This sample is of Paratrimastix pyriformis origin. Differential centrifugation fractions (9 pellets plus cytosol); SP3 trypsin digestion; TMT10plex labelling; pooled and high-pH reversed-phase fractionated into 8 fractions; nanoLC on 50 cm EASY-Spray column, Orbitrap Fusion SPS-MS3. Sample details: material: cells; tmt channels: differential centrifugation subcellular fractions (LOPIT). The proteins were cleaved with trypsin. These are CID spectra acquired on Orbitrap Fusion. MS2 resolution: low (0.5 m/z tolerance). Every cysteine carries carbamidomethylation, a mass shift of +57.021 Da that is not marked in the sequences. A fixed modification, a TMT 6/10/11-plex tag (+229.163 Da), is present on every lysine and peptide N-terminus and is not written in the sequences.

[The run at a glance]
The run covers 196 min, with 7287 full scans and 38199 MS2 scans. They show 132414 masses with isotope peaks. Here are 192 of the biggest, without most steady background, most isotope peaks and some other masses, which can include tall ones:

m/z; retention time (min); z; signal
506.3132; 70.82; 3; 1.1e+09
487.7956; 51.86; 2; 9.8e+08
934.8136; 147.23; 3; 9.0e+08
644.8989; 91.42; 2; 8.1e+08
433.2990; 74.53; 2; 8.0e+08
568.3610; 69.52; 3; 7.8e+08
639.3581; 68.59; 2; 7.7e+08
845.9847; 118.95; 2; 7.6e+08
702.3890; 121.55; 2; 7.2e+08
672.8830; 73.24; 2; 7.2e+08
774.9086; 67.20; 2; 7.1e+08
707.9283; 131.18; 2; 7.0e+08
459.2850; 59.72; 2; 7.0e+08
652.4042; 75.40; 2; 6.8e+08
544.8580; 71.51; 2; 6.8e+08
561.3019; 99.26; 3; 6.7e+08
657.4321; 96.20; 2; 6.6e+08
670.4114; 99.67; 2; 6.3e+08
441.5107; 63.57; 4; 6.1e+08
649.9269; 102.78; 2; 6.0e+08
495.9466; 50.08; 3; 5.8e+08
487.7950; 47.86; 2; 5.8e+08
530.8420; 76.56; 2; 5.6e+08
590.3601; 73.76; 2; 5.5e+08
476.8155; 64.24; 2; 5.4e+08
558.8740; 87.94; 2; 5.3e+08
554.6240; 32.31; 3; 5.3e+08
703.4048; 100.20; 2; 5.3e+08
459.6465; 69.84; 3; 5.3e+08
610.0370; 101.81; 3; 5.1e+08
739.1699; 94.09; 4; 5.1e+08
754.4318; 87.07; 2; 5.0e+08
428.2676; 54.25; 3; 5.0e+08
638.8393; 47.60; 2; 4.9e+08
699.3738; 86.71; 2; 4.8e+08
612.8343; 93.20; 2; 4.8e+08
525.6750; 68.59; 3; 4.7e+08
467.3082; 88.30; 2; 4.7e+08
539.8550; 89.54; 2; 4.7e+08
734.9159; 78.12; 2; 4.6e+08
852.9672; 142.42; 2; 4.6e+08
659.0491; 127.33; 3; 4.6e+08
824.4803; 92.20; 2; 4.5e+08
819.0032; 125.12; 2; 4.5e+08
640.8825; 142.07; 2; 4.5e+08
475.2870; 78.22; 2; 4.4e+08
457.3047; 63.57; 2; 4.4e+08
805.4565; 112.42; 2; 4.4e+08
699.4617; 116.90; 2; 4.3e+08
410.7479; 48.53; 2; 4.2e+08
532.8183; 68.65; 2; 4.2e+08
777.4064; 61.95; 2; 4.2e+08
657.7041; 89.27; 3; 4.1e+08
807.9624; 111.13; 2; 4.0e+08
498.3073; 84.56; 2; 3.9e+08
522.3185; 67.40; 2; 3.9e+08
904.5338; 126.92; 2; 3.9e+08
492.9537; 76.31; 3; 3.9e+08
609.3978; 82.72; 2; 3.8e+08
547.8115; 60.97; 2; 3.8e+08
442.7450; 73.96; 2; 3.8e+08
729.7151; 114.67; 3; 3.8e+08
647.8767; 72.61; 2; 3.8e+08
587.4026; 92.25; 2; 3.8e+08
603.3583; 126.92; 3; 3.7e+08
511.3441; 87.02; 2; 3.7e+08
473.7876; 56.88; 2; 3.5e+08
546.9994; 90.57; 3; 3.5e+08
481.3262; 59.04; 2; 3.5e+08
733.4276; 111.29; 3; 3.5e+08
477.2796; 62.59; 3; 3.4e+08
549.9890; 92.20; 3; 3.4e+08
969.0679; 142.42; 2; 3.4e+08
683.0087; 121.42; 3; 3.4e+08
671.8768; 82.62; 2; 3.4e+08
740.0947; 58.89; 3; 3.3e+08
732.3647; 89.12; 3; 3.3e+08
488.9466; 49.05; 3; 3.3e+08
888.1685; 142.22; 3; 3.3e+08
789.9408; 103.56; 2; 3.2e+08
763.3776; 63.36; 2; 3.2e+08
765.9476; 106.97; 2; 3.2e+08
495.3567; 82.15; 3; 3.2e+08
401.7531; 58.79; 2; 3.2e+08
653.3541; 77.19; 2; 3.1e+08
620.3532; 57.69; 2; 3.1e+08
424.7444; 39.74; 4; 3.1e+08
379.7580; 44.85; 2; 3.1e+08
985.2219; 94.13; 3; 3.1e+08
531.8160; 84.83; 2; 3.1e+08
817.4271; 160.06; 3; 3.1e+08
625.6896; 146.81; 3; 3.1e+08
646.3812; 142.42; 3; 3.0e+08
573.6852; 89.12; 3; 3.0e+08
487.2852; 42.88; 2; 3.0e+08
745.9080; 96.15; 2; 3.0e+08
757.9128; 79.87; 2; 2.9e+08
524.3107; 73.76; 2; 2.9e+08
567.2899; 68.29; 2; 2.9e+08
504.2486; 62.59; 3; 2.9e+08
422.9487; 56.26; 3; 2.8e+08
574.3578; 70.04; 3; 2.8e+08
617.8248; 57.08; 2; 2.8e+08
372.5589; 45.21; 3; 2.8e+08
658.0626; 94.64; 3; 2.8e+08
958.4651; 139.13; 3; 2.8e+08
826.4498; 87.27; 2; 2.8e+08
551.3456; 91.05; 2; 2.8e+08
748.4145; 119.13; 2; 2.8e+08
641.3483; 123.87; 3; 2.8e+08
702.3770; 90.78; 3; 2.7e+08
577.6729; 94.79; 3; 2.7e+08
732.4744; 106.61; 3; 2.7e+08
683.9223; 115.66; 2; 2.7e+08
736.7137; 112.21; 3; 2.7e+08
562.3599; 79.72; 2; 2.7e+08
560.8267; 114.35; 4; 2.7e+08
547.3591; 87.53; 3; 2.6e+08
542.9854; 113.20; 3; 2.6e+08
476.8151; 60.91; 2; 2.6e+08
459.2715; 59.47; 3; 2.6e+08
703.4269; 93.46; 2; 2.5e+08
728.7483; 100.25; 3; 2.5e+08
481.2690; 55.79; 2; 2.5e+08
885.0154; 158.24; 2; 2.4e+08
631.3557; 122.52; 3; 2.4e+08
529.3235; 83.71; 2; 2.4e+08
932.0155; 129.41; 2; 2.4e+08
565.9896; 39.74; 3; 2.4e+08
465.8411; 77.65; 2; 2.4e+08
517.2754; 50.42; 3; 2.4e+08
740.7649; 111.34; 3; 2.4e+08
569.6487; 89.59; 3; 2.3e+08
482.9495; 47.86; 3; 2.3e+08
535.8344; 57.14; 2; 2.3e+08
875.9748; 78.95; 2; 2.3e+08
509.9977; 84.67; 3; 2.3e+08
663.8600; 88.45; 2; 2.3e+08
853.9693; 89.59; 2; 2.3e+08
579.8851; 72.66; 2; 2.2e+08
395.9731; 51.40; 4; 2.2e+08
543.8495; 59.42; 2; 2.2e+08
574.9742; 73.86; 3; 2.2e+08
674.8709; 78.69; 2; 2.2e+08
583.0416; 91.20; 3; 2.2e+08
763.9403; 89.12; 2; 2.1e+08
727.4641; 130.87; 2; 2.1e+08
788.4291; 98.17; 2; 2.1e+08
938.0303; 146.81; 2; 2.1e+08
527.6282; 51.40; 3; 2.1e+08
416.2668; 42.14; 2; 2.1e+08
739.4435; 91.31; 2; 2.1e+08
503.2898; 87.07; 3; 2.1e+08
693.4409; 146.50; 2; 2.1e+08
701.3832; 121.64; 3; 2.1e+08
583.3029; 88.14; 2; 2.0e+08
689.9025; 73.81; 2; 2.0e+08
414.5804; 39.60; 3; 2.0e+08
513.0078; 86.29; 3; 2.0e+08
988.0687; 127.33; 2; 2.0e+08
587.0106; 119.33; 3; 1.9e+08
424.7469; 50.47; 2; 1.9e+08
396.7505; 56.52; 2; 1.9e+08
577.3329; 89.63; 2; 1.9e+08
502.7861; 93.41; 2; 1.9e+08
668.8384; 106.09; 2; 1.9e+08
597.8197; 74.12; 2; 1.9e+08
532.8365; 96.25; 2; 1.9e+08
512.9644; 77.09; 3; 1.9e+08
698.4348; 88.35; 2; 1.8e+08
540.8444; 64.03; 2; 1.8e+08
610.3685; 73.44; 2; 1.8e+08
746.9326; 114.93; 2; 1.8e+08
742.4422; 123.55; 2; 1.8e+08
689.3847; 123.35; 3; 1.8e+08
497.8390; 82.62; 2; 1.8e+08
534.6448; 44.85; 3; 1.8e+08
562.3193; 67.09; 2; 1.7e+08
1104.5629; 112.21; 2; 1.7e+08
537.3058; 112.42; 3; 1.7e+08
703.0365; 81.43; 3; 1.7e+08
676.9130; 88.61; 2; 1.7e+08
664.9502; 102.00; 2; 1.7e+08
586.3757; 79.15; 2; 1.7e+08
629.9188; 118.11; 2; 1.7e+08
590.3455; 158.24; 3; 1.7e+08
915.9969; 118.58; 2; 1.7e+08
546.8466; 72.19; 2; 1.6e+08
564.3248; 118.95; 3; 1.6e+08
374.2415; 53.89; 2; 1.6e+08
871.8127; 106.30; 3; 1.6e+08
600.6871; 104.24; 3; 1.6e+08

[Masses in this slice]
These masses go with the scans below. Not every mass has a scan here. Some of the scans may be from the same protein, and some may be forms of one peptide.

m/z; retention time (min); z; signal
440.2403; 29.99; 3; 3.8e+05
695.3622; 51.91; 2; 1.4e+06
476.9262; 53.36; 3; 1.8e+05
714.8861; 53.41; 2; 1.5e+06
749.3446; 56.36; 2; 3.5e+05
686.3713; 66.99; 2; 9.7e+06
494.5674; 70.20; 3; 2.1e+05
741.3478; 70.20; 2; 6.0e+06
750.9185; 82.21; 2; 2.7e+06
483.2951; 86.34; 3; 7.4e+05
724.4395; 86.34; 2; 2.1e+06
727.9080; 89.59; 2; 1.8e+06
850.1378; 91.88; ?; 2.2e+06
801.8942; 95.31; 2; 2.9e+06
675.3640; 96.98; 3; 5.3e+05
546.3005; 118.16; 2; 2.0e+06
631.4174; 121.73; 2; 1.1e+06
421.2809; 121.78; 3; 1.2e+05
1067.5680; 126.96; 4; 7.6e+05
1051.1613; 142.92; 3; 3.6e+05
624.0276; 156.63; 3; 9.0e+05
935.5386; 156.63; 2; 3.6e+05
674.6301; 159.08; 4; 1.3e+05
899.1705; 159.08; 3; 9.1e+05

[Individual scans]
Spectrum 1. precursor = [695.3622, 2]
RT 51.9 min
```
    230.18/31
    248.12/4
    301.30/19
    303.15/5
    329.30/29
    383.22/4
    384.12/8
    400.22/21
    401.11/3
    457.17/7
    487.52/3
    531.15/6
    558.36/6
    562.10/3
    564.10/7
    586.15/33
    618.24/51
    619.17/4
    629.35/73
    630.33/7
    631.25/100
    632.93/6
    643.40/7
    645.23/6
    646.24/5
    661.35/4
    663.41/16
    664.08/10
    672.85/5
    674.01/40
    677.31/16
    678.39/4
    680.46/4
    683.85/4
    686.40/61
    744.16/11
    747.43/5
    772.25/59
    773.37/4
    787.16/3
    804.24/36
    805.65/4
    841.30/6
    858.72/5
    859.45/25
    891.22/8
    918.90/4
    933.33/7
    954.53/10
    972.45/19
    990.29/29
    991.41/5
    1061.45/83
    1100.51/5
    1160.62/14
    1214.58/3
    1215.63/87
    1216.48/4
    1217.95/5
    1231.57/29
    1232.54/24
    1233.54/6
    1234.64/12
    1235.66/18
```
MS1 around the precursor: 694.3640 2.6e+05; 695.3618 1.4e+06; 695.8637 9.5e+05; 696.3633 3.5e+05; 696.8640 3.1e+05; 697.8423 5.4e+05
Assignment: VAGEGESLQDR
Assignment confidence: 99%
Competing matches: -
Interpreted peaks:
* 301.30 = a1
* 329.30 = b1
* 400.22 = b2
* 457.17 = b3
* 558.36 = a4
* 586.15 = b4
* 618.24 = y5
* 619.17 = y5 isotope
* 643.40 = b5
* 686.40 = precursor-H2O++
* 747.43 = y6
* 772.25 = b6
* 773.37 = b6 isotope
* 804.24 = y7
* 841.30 = b7-H2O
* 859.45 = b7
* 933.33 = y8
* 954.53 = b8-H2O
* 972.45 = b8
* 990.29 = y9
* 991.41 = y9 isotope
* 1061.45 = y10
* 1100.51 = b9
* 1215.63 = b10
* 1216.48 = b10 isotope

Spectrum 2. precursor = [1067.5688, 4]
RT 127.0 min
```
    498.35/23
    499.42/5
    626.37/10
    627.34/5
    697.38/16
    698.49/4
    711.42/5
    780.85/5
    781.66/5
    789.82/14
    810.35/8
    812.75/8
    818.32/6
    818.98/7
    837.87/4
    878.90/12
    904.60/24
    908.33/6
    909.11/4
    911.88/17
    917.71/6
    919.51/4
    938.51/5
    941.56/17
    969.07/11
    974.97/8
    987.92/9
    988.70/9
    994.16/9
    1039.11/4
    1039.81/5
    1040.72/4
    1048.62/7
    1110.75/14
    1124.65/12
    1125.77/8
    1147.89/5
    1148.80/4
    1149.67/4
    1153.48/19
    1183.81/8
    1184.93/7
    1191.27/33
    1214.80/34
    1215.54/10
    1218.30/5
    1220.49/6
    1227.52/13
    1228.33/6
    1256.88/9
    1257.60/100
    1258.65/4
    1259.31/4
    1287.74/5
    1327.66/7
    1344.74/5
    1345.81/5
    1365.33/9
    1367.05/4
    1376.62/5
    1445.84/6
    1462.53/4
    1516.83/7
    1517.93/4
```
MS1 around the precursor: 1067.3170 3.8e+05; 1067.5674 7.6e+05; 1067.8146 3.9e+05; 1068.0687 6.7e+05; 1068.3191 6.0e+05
Assignment: QGKPFLGCVDLYGTHYASPTVATGYGEQLAQPILR with an M+1 precursor
Assignment confidence: 95%
Competing matches: -
Interpreted peaks:
* 498.35 = y4
* 499.42 = y4 isotope
* 626.37 = y5
* 627.34 = y5 isotope
* 697.38 = y6
* 698.49 = y6 isotope
* 789.82 = b17+++
* 938.51 = y8
* 941.56 = b22+++ or y26+++
* 974.97 = b23+++
* 994.16 = b24+++
* 1124.65 = y10
* 1125.77 = y10 isotope
* 1183.81 = b17++
* 1215.54 = y23++
* 1227.52 = b18++
* 1287.74 = y11
* 1327.66 = y12-NH3
* 1344.74 = y12
* 1345.81 = y12 isotope
* 1516.83 = y14
* 1517.93 = y14 isotope

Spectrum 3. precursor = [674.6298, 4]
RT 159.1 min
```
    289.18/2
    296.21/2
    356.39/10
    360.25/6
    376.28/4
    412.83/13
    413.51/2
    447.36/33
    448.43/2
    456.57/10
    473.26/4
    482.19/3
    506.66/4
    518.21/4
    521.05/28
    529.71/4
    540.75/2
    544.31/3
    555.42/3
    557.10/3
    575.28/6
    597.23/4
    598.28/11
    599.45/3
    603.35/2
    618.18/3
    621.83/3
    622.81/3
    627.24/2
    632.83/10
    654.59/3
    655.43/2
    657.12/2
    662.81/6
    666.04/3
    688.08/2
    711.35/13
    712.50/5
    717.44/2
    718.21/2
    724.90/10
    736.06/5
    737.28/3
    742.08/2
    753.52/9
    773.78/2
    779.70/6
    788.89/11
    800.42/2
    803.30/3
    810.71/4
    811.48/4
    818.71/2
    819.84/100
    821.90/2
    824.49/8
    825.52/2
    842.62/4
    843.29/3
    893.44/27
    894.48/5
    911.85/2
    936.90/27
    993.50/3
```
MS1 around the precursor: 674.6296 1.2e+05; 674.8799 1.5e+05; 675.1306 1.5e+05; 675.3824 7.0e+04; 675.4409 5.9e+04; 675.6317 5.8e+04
Assignment: SPAILLSFPTPALAESAQQALANR
Assignment confidence: 90%
Competing matches: -
Interpreted peaks:
* 356.39 = b5++
* 360.25 = y3
* 412.83 = b6++
* 456.57 = b7++
* 473.26 = y4
* 598.28 = b4
* 599.45 = b4 isotope
* 711.35 = b5
* 712.50 = b5 isotope
* 800.42 = y7
* 819.84 = y16++
* 824.49 = b6
* 825.52 = b6 isotope
* 893.44 = b7-H2O or y17++
* 936.90 = y18++

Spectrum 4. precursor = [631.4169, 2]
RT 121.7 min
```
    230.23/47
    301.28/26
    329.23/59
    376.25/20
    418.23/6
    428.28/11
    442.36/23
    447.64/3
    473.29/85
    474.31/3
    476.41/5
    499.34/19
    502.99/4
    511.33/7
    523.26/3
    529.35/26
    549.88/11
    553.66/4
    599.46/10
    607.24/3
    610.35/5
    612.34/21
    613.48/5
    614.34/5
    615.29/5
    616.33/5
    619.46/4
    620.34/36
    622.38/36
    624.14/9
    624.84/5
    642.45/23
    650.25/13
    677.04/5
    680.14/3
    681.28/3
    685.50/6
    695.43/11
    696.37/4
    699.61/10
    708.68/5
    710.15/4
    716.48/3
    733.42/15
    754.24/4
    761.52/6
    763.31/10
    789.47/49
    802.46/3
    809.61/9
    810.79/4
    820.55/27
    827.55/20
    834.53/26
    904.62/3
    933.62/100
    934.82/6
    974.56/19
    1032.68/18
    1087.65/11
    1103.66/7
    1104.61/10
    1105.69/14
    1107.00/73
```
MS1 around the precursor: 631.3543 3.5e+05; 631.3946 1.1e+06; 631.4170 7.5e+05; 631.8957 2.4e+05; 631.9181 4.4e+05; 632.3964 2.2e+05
Assignment: VLSLFPK
Assignment confidence: 99%
Competing matches: -
Interpreted peaks:
* 301.28 = a1
* 329.23 = b1
* 376.25 = y1
* 442.36 = b2
* 473.29 = y2
* 474.31 = y2 isotope
* 511.33 = b3-H2O
* 529.35 = b3
* 620.34 = y3
* 622.38 = precursor-H2O++
* 642.45 = b4
* 716.48 = y4-NH3
* 733.42 = y4
* 761.52 = a5
* 789.47 = b5
* 802.46 = y5-H2O
* 820.55 = y5
* 933.62 = y6

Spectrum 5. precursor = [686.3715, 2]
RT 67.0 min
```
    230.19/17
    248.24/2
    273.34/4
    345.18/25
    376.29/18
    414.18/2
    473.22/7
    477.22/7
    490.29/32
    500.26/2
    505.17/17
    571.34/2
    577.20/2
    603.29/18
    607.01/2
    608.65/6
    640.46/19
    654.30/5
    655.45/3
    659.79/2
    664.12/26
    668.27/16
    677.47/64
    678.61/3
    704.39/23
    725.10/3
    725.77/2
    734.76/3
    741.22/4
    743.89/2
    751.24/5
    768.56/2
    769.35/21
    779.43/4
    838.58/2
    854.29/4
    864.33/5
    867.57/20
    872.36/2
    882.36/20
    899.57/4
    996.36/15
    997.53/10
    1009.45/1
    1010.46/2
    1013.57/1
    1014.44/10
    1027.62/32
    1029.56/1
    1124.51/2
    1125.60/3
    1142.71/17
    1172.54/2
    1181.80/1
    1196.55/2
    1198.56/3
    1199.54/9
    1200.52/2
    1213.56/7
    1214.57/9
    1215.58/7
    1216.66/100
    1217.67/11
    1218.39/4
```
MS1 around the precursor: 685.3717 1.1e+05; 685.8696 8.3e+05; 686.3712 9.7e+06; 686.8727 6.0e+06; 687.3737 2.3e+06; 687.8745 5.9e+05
Assignment: DCYTINK
Assignment confidence: 99%
Competing matches: -
Interpreted peaks:
* 345.18 = b1
* 376.29 = y1
* 473.22 = y2-NH3
* 477.22 = a2
* 490.29 = y2
* 505.17 = b2
* 603.29 = y3
* 668.27 = b3
* 677.47 = precursor-H2O++
* 704.39 = y4
* 751.24 = b4-H2O
* 769.35 = b4
* 864.33 = b5-H2O
* 867.57 = y5
* 882.36 = b5
* 996.36 = b6
* 997.53 = b6 isotope
* 1027.62 = y6

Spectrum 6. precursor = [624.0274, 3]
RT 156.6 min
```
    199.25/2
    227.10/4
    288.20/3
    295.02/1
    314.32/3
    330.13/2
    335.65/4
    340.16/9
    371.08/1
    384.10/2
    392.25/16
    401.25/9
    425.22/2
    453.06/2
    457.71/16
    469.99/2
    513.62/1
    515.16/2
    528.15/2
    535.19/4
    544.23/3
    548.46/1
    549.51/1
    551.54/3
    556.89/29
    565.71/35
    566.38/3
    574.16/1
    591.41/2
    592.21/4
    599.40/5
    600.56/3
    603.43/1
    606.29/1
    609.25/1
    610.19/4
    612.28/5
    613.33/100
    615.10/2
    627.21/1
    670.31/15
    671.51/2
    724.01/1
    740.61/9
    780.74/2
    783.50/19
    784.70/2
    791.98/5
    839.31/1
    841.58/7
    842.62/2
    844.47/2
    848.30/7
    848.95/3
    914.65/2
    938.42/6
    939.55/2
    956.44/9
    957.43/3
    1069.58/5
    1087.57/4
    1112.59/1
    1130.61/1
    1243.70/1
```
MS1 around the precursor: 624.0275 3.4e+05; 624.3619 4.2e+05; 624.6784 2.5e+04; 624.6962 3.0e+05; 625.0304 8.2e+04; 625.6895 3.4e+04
Assignment: AQVAALMDTLPELIR
Assignment confidence: 99%
Competing matches: -
Interpreted peaks:
* 288.20 = y2
* 314.32 = y5++
* 392.25 = b6++
* 401.25 = y3
* 457.71 = b7++
* 544.23 = y9++
* 556.89 = b9-H2O++
* 565.71 = b9++
* 599.40 = b4
* 613.33 = b10-H2O++
* 670.31 = b5
* 671.51 = b5 isotope
* 740.61 = y6
* 783.50 = b6
* 784.70 = b6 isotope
* 791.98 = b13++
* 841.58 = y7
* 842.62 = y7 isotope
* 848.95 = b14++
* 956.44 = y8
* 957.43 = y8 isotope
* 1069.58 = y9-H2O
* 1087.57 = y9
* 1130.61 = b9
* 1243.70 = b10

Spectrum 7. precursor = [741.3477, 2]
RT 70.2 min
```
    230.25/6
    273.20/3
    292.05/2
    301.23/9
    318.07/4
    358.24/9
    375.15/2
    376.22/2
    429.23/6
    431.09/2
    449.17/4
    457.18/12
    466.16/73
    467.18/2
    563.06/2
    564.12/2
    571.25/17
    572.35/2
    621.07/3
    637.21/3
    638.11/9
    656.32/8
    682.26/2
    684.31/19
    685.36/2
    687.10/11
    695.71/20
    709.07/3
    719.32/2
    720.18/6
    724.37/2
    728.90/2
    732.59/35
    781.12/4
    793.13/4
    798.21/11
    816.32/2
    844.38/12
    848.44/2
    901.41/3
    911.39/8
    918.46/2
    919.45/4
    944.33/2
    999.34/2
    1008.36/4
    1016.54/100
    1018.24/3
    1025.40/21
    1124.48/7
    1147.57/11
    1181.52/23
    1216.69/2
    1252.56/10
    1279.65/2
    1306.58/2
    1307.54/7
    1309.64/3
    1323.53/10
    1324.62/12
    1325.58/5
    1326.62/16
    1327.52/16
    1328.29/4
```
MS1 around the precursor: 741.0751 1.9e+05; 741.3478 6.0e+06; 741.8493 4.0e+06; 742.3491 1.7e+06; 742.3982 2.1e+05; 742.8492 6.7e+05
Assignment: AGVNICGDMCR
Assignment confidence: 99%
Competing matches: -
Interpreted peaks:
* 273.20 = a1
* 301.23 = b1
* 318.07 = y2-NH3
* 358.24 = b2
* 429.23 = a3
* 449.17 = y3-NH3
* 457.18 = b3
* 466.16 = y3
* 467.18 = y3 isotope
* 564.12 = y4-NH3
* 571.25 = b4
* 572.35 = b4 isotope
* 638.11 = y5
* 656.32 = a5
* 684.31 = b5
* 685.36 = b5 isotope
* 732.59 = precursor-H2O++
* 798.21 = y6
* 844.38 = b6
* 901.41 = b7
* 911.39 = y7
* 1008.36 = y8-NH3
* 1016.54 = b8
* 1025.40 = y8
* 1124.48 = y9
* 1147.57 = b9
* 1181.52 = y10
* 1279.65 = a10
* 1307.54 = b10

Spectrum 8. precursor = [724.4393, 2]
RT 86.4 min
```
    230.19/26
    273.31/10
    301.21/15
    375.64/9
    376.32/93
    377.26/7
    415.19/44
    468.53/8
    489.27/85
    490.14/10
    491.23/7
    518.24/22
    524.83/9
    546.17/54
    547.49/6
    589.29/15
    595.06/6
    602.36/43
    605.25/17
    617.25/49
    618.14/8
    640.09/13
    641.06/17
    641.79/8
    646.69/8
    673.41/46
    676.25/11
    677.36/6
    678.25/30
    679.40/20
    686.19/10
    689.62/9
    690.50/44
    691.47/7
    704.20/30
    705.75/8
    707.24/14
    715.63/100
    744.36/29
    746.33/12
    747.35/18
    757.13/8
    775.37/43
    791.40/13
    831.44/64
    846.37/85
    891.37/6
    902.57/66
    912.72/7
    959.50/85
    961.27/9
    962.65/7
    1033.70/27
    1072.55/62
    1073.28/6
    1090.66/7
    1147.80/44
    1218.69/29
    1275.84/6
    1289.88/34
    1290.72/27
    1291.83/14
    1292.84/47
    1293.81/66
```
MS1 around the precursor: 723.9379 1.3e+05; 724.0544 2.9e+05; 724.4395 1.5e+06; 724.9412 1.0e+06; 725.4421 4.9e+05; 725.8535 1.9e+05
Assignment: ANMASAAIIK
Assignment confidence: 99%
Competing matches: -
Interpreted peaks:
* 301.21 = b1
* 376.32 = y1
* 377.26 = y1 isotope
* 415.19 = b2
* 489.27 = y2
* 490.14 = y2 isotope
* 518.24 = a3
* 546.17 = b3
* 589.29 = a4
* 602.36 = y3
* 617.25 = b4
* 618.14 = b4 isotope
* 673.41 = y4
* 686.19 = b5-H2O
* 704.20 = b5
* 715.63 = precursor-H2O++
* 744.36 = y5
* 747.35 = a6
* 775.37 = b6
* 831.44 = y6
* 846.37 = b7
* 902.57 = y7
* 959.50 = b8
* 1033.70 = y8
* 1072.55 = b9
* 1147.80 = y9

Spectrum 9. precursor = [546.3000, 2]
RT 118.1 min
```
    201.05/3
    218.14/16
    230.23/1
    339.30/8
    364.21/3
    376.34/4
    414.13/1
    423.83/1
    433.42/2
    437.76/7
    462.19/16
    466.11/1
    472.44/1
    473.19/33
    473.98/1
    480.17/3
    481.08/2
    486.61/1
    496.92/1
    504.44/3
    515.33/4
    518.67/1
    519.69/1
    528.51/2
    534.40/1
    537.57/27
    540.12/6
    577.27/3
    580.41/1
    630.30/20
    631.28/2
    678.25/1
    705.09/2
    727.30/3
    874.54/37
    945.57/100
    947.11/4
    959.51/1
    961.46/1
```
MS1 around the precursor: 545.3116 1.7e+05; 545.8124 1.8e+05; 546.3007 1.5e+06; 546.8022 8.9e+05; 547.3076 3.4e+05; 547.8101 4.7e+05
Assignment: ALTDPFAQ
Assignment confidence: 99%
Competing matches: -
Interpreted peaks:
* 201.05 = y2-NH3
* 218.14 = y2
* 462.19 = y4
* 515.33 = b3
* 537.57 = precursor-H2O++
* 577.27 = y5
* 630.30 = b4
* 631.28 = b4 isotope
* 727.30 = b5
* 874.54 = b6
* 945.57 = b7

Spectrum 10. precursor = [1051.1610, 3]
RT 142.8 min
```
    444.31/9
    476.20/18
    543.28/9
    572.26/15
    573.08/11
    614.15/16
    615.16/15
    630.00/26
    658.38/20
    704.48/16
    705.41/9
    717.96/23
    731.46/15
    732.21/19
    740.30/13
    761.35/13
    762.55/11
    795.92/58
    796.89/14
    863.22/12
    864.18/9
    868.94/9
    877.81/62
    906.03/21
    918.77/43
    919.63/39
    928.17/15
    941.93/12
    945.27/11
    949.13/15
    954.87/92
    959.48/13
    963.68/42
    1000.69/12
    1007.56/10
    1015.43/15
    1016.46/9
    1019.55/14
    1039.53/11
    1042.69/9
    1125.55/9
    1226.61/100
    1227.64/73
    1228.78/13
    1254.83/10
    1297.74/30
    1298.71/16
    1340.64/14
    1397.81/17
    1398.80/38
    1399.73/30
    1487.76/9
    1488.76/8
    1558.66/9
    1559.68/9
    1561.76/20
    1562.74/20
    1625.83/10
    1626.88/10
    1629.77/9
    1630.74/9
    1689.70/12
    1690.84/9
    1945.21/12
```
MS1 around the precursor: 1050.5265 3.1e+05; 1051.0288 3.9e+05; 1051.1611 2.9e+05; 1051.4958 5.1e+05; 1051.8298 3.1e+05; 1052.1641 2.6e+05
Assignment: VDEASFHQDGFQYTAPELFEYLCR
Assignment confidence: 99%
Competing matches: -
Interpreted peaks:
* 444.31 = b2
* 572.26 = b8++
* 614.15 = y9++
* 630.00 = b9++
* 658.38 = b10++
* 731.46 = b5
* 732.21 = b11++
* 740.30 = y5
* 795.92 = b12++
* 877.81 = b13++
* 918.77 = y14++
* 928.17 = b14++
* 941.93 = y23+++
* 954.87 = b15-H2O++ or b15-NH3++
* 963.68 = b15++
* 1000.69 = y7
* 1015.43 = b7
* 1016.46 = b7 isotope
* 1125.55 = b8-H2O
* 1226.61 = y9
* 1227.64 = y9 isotope
* 1254.83 = y20++
* 1297.74 = y10
* 1298.71 = y10 isotope
* 1398.80 = y11
* 1399.73 = y11 isotope
* 1561.76 = y12
* 1562.74 = y12 isotope
* 1689.70 = y13
* 1690.84 = y13 isotope

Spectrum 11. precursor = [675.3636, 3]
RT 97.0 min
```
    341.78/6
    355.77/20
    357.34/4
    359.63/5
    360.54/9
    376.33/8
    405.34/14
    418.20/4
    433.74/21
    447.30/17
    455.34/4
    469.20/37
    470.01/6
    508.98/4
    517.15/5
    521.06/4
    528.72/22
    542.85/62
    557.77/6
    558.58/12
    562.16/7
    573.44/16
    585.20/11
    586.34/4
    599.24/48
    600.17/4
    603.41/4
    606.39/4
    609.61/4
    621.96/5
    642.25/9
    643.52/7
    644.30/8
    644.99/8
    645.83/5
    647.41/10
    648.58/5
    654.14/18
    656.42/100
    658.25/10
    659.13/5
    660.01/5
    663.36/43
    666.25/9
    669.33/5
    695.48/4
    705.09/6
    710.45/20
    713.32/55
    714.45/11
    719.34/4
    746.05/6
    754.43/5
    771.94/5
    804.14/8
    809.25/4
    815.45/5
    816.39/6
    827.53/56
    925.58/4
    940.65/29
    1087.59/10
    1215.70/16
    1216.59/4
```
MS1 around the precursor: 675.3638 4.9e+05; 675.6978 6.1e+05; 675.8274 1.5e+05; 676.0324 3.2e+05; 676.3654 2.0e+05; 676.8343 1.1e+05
Assignment: EVDHVGAFLNPVVNER
Assignment confidence: 99%
Competing matches: -
Interpreted peaks:
* 355.77 = b4++
* 405.34 = b5++
* 418.20 = y3
* 433.74 = b6++
* 469.20 = b7++
* 542.85 = b8++
* 573.44 = b3
* 599.24 = b9++
* 647.41 = b10-H2O++
* 656.42 = b10++
* 658.25 = y12++
* 695.48 = y6-H2O
* 705.09 = b11++
* 710.45 = b4
* 713.32 = y6
* 714.45 = y6 isotope
* 754.43 = b12++
* 804.14 = b13++
* 827.53 = y7
* 925.58 = b15++
* 940.65 = y8
* 1087.59 = y9
* 1215.70 = y11
* 1216.59 = y11 isotope

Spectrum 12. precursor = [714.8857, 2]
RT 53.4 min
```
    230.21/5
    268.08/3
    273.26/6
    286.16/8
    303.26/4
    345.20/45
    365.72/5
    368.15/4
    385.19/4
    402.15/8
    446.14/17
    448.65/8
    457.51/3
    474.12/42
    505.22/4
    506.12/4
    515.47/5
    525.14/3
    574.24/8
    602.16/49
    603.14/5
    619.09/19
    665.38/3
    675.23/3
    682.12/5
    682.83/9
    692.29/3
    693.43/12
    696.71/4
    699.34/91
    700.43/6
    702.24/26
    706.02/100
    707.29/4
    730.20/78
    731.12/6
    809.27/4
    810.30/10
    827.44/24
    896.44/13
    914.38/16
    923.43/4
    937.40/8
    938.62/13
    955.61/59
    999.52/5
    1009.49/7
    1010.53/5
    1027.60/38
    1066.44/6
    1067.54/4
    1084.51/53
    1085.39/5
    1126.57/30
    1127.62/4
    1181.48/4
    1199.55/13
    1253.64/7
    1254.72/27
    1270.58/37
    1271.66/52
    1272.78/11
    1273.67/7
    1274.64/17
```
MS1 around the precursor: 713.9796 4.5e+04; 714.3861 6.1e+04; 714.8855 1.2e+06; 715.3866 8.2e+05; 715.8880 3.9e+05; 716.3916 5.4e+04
Assignment: DEQQPSLVQR
Assignment confidence: 99%
Competing matches: -
Interpreted peaks:
* 286.16 = y2-NH3
* 303.26 = y2
* 345.20 = b1
* 385.19 = y3-NH3
* 402.15 = y3
* 446.14 = a2
* 474.12 = b2
* 515.47 = y4
* 574.24 = a3
* 602.16 = b3 or y5
* 699.34 = y6
* 700.43 = y6 isotope
* 702.24 = a4
* 706.02 = precursor-H2O++
* 730.20 = b4
* 731.12 = b4 isotope
* 810.30 = b5-NH3
* 827.44 = y7 or b5
* 896.44 = b6-H2O
* 914.38 = b6
* 937.40 = y8-H2O
* 955.61 = y8
* 999.52 = a7
* 1009.49 = b7-H2O
* 1027.60 = b7
* 1066.44 = y9-H2O
* 1084.51 = y9
* 1085.39 = y9 isotope
* 1126.57 = b8
* 1127.62 = b8 isotope
* 1254.72 = b9

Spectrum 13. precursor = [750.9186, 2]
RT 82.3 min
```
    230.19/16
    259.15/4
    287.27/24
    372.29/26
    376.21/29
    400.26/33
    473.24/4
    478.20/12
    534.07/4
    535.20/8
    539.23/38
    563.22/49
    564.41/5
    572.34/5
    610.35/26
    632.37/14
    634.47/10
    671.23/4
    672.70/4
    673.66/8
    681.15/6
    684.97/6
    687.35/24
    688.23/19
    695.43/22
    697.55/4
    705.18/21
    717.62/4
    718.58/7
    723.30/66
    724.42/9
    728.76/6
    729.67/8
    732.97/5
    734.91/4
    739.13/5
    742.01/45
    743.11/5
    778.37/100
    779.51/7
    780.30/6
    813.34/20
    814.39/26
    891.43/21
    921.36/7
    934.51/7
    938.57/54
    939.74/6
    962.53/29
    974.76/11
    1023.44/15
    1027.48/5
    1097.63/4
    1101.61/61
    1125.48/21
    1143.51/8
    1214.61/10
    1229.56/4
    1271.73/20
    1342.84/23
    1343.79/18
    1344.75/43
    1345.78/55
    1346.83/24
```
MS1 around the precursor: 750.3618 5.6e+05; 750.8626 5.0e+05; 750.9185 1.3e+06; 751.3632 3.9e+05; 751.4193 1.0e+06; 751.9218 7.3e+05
Assignment: GIYCPAAYK
Assignment confidence: 99%
Competing matches: -
Interpreted peaks:
* 259.15 = a1
* 287.27 = b1
* 372.29 = a2
* 376.21 = y1
* 400.26 = b2
* 535.20 = a3
* 539.23 = y2
* 563.22 = b3
* 564.41 = b3 isotope
* 610.35 = y3
* 695.43 = a4
* 723.30 = b4
* 724.42 = b4 isotope
* 742.01 = precursor-H2O++
* 778.37 = y5
* 779.51 = y5 isotope
* 891.43 = b6
* 921.36 = y6-NH3
* 934.51 = a7
* 938.57 = y6
* 939.74 = y6 isotope
* 962.53 = b7
* 1097.63 = a8
* 1101.61 = y7
* 1125.48 = b8
* 1214.61 = y8

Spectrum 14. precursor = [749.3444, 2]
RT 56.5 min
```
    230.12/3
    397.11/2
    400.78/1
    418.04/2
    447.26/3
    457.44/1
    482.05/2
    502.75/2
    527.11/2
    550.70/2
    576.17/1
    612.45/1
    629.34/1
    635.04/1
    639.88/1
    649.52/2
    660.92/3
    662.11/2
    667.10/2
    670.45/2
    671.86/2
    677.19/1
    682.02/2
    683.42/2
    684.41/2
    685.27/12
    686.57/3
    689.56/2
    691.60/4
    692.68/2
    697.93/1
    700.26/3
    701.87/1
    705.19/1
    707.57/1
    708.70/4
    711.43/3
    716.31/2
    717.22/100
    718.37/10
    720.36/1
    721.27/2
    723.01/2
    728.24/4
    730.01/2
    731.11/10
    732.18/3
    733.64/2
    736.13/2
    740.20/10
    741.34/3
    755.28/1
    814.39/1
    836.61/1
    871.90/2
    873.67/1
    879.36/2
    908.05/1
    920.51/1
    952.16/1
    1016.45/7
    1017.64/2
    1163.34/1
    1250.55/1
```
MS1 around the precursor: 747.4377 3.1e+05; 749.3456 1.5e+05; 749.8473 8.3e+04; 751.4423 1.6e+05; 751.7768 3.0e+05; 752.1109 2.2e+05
Assignment: AGVNICGDM(+15.99)CR
Assignment confidence: 90%
Competing matches: -
Interpreted peaks:
* 482.05 = y3
* 740.20 = precursor-H2O++
* 1016.45 = b8
* 1017.64 = b8 isotope

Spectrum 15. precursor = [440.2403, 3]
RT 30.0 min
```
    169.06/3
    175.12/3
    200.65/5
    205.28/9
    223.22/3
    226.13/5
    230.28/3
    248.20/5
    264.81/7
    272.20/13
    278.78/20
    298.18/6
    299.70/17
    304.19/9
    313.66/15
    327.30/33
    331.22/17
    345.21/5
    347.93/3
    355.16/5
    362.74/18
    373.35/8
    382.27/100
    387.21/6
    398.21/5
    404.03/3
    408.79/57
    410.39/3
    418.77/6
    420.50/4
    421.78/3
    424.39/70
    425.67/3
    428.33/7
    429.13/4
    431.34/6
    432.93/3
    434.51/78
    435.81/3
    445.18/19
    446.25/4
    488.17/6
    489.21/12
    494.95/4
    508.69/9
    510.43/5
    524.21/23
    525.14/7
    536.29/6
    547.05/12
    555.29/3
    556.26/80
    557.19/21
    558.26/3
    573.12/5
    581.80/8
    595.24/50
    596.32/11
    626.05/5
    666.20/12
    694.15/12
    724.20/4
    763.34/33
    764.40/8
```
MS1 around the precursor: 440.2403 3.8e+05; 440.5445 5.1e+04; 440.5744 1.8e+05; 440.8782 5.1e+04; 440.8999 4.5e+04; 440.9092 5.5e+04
Assignment: TPQPAADHPR
Assignment confidence: 99%
Competing matches: -
Interpreted peaks:
* 175.12 = y1
* 205.28 = y3++
* 272.20 = y2
* 278.78 = b3++
* 327.30 = b4++
* 331.22 = b1
* 362.74 = b5++
* 382.27 = y7++
* 398.21 = b6++
* 428.33 = b2
* 434.51 = precursor-H2O+++
* 524.21 = y4
* 525.14 = y4 isotope
* 556.26 = b3
* 557.19 = b3 isotope
* 595.24 = y5
* 596.32 = y5 isotope
* 666.20 = y6
* 763.34 = y7
* 764.40 = y7 isotope

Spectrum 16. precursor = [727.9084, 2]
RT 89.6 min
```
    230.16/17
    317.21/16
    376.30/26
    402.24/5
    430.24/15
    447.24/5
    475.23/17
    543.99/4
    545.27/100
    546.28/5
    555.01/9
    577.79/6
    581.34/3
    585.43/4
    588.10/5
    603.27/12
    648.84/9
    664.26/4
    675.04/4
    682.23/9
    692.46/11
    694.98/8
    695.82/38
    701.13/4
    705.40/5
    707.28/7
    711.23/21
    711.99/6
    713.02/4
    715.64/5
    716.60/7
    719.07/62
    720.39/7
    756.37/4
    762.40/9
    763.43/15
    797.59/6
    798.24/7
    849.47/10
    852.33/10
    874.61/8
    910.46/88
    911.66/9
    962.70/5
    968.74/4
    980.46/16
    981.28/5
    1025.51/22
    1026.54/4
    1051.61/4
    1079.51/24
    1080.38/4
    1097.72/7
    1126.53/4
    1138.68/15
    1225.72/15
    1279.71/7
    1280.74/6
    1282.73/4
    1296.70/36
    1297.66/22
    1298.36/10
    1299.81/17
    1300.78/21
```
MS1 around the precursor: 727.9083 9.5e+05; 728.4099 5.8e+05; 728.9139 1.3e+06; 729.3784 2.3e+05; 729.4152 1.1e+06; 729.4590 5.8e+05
Assignment: SIDFCQVK
Assignment confidence: 99%
Competing matches: -
Interpreted peaks:
* 317.21 = b1
* 376.30 = y1
* 402.24 = a2
* 430.24 = b2
* 475.23 = y2
* 545.27 = b3
* 546.28 = b3 isotope
* 585.43 = y3-H2O
* 603.27 = y3
* 692.46 = b4
* 719.07 = precursor-H2O++
* 763.43 = y4
* 852.33 = b5
* 910.46 = y5
* 911.66 = y5 isotope
* 980.46 = b6
* 981.28 = b6 isotope
* 1025.51 = y6
* 1026.54 = y6 isotope
* 1051.61 = a7
* 1079.51 = b7
* 1080.38 = b7 isotope
* 1138.68 = y7

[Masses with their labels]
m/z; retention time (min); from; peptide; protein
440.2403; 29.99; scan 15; TPQPAADHPR; F-box domain-containing protein (A0ABQ8U5X7)
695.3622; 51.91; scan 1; VAGEGESLQDR; Uncharacterized protein (A0ABQ8UHA3)
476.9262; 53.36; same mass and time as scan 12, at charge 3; DEQQPSLVQR; Uncharacterized protein (A0ABQ8U7J3)
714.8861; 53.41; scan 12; DEQQPSLVQR; Uncharacterized protein (A0ABQ8U7J3)
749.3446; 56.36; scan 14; AGVNICGDM(+15.99)CR; BRCT domain-containing protein (A0ABQ8UT53)
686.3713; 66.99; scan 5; DCYTINK; Proteasome subunit beta (A0ABQ8UJX6)
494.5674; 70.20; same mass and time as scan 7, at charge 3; AGVNICGDMCR; BRCT domain-containing protein (A0ABQ8UT53)
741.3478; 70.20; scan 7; AGVNICGDMCR; BRCT domain-containing protein (A0ABQ8UT53)
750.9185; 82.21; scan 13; GIYCPAAYK; Ubiquitin carboxyl-terminal hydrolase 47 (A0ABQ8UT95)
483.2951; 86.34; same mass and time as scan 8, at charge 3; ANMASAAIIK; BRCT domain-containing protein (A0ABQ8UT53)
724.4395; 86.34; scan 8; ANMASAAIIK; BRCT domain-containing protein (A0ABQ8UT53)
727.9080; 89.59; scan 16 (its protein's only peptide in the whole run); SIDFCQVK; Alpha-1,6-mannosyl-glycoprotein 2-beta-N-acetylglucosaminyltransferase (A0ABQ8US04) (rests on one peptide)
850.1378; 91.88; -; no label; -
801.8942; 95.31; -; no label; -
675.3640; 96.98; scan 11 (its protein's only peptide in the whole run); EVDHVGAFLNPVVNER; TNF receptor-associated factor 3 (A0ABQ8U9M6) (rests on one peptide)
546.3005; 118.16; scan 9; ALTDPFAQ; Uncharacterized protein (A0ABQ8U7J3)
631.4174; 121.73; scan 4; VLSLFPK; F-box domain-containing protein (A0ABQ8U5X7)
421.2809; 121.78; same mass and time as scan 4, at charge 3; VLSLFPK; F-box domain-containing protein (A0ABQ8U5X7)
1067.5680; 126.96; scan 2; QGKPFLGCVDLYGTHYASPTVATGYGEQLAQPILR with an M+1 precursor; Proteasome subunit beta (A0ABQ8UJX6)
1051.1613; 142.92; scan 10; VDEASFHQDGFQYTAPELFEYLCR; Proteasome subunit beta (A0ABQ8UJX6)
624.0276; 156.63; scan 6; AQVAALMDTLPELIR; Ubiquitin carboxyl-terminal hydrolase 47 (A0ABQ8UT95)
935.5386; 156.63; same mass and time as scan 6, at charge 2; AQVAALMDTLPELIR; Ubiquitin carboxyl-terminal hydrolase 47 (A0ABQ8UT95)
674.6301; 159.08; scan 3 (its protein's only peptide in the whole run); SPAILLSFPTPALAESAQQALANR; Uncharacterized protein (A0ABQ8UET5) (rests on one peptide)
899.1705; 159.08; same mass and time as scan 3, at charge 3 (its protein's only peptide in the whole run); SPAILLSFPTPALAESAQQALANR; Uncharacterized protein (A0ABQ8UET5) (rests on one peptide)

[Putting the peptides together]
- Scans 2, 5 and 10: 3 peptides of Proteasome subunit beta (PAPYR_6071, A0ABQ8UJX6). These scans cover residues 77-100, 123-157 and 184-190 of its 224 residues.
- Scans 4 and 15: 2 peptides of F-box domain-containing protein (PAPYR_10428, A0ABQ8U5X7). These scans cover residues 120-126 and 501-510 of its 1430 residues.
- Scans 6 and 13: 2 peptides of Ubiquitin carboxyl-terminal hydrolase 47 (PAPYR_2360, A0ABQ8UT95). These scans cover residues 1165-1173 and 2047-2061 of its 2256 residues.
- Scans 7, 8 and 14: 2 peptides of BRCT domain-containing protein (PAPYR_918, A0ABQ8UT53). These scans cover residues 66-76 and 412-421 of its 436 residues.
- Scans 9 and 12: 2 peptides of Uncharacterized protein (PAPYR_10929, A0ABQ8U7J3). These scans cover residues 286-295 and 302-309 of its 309 residues.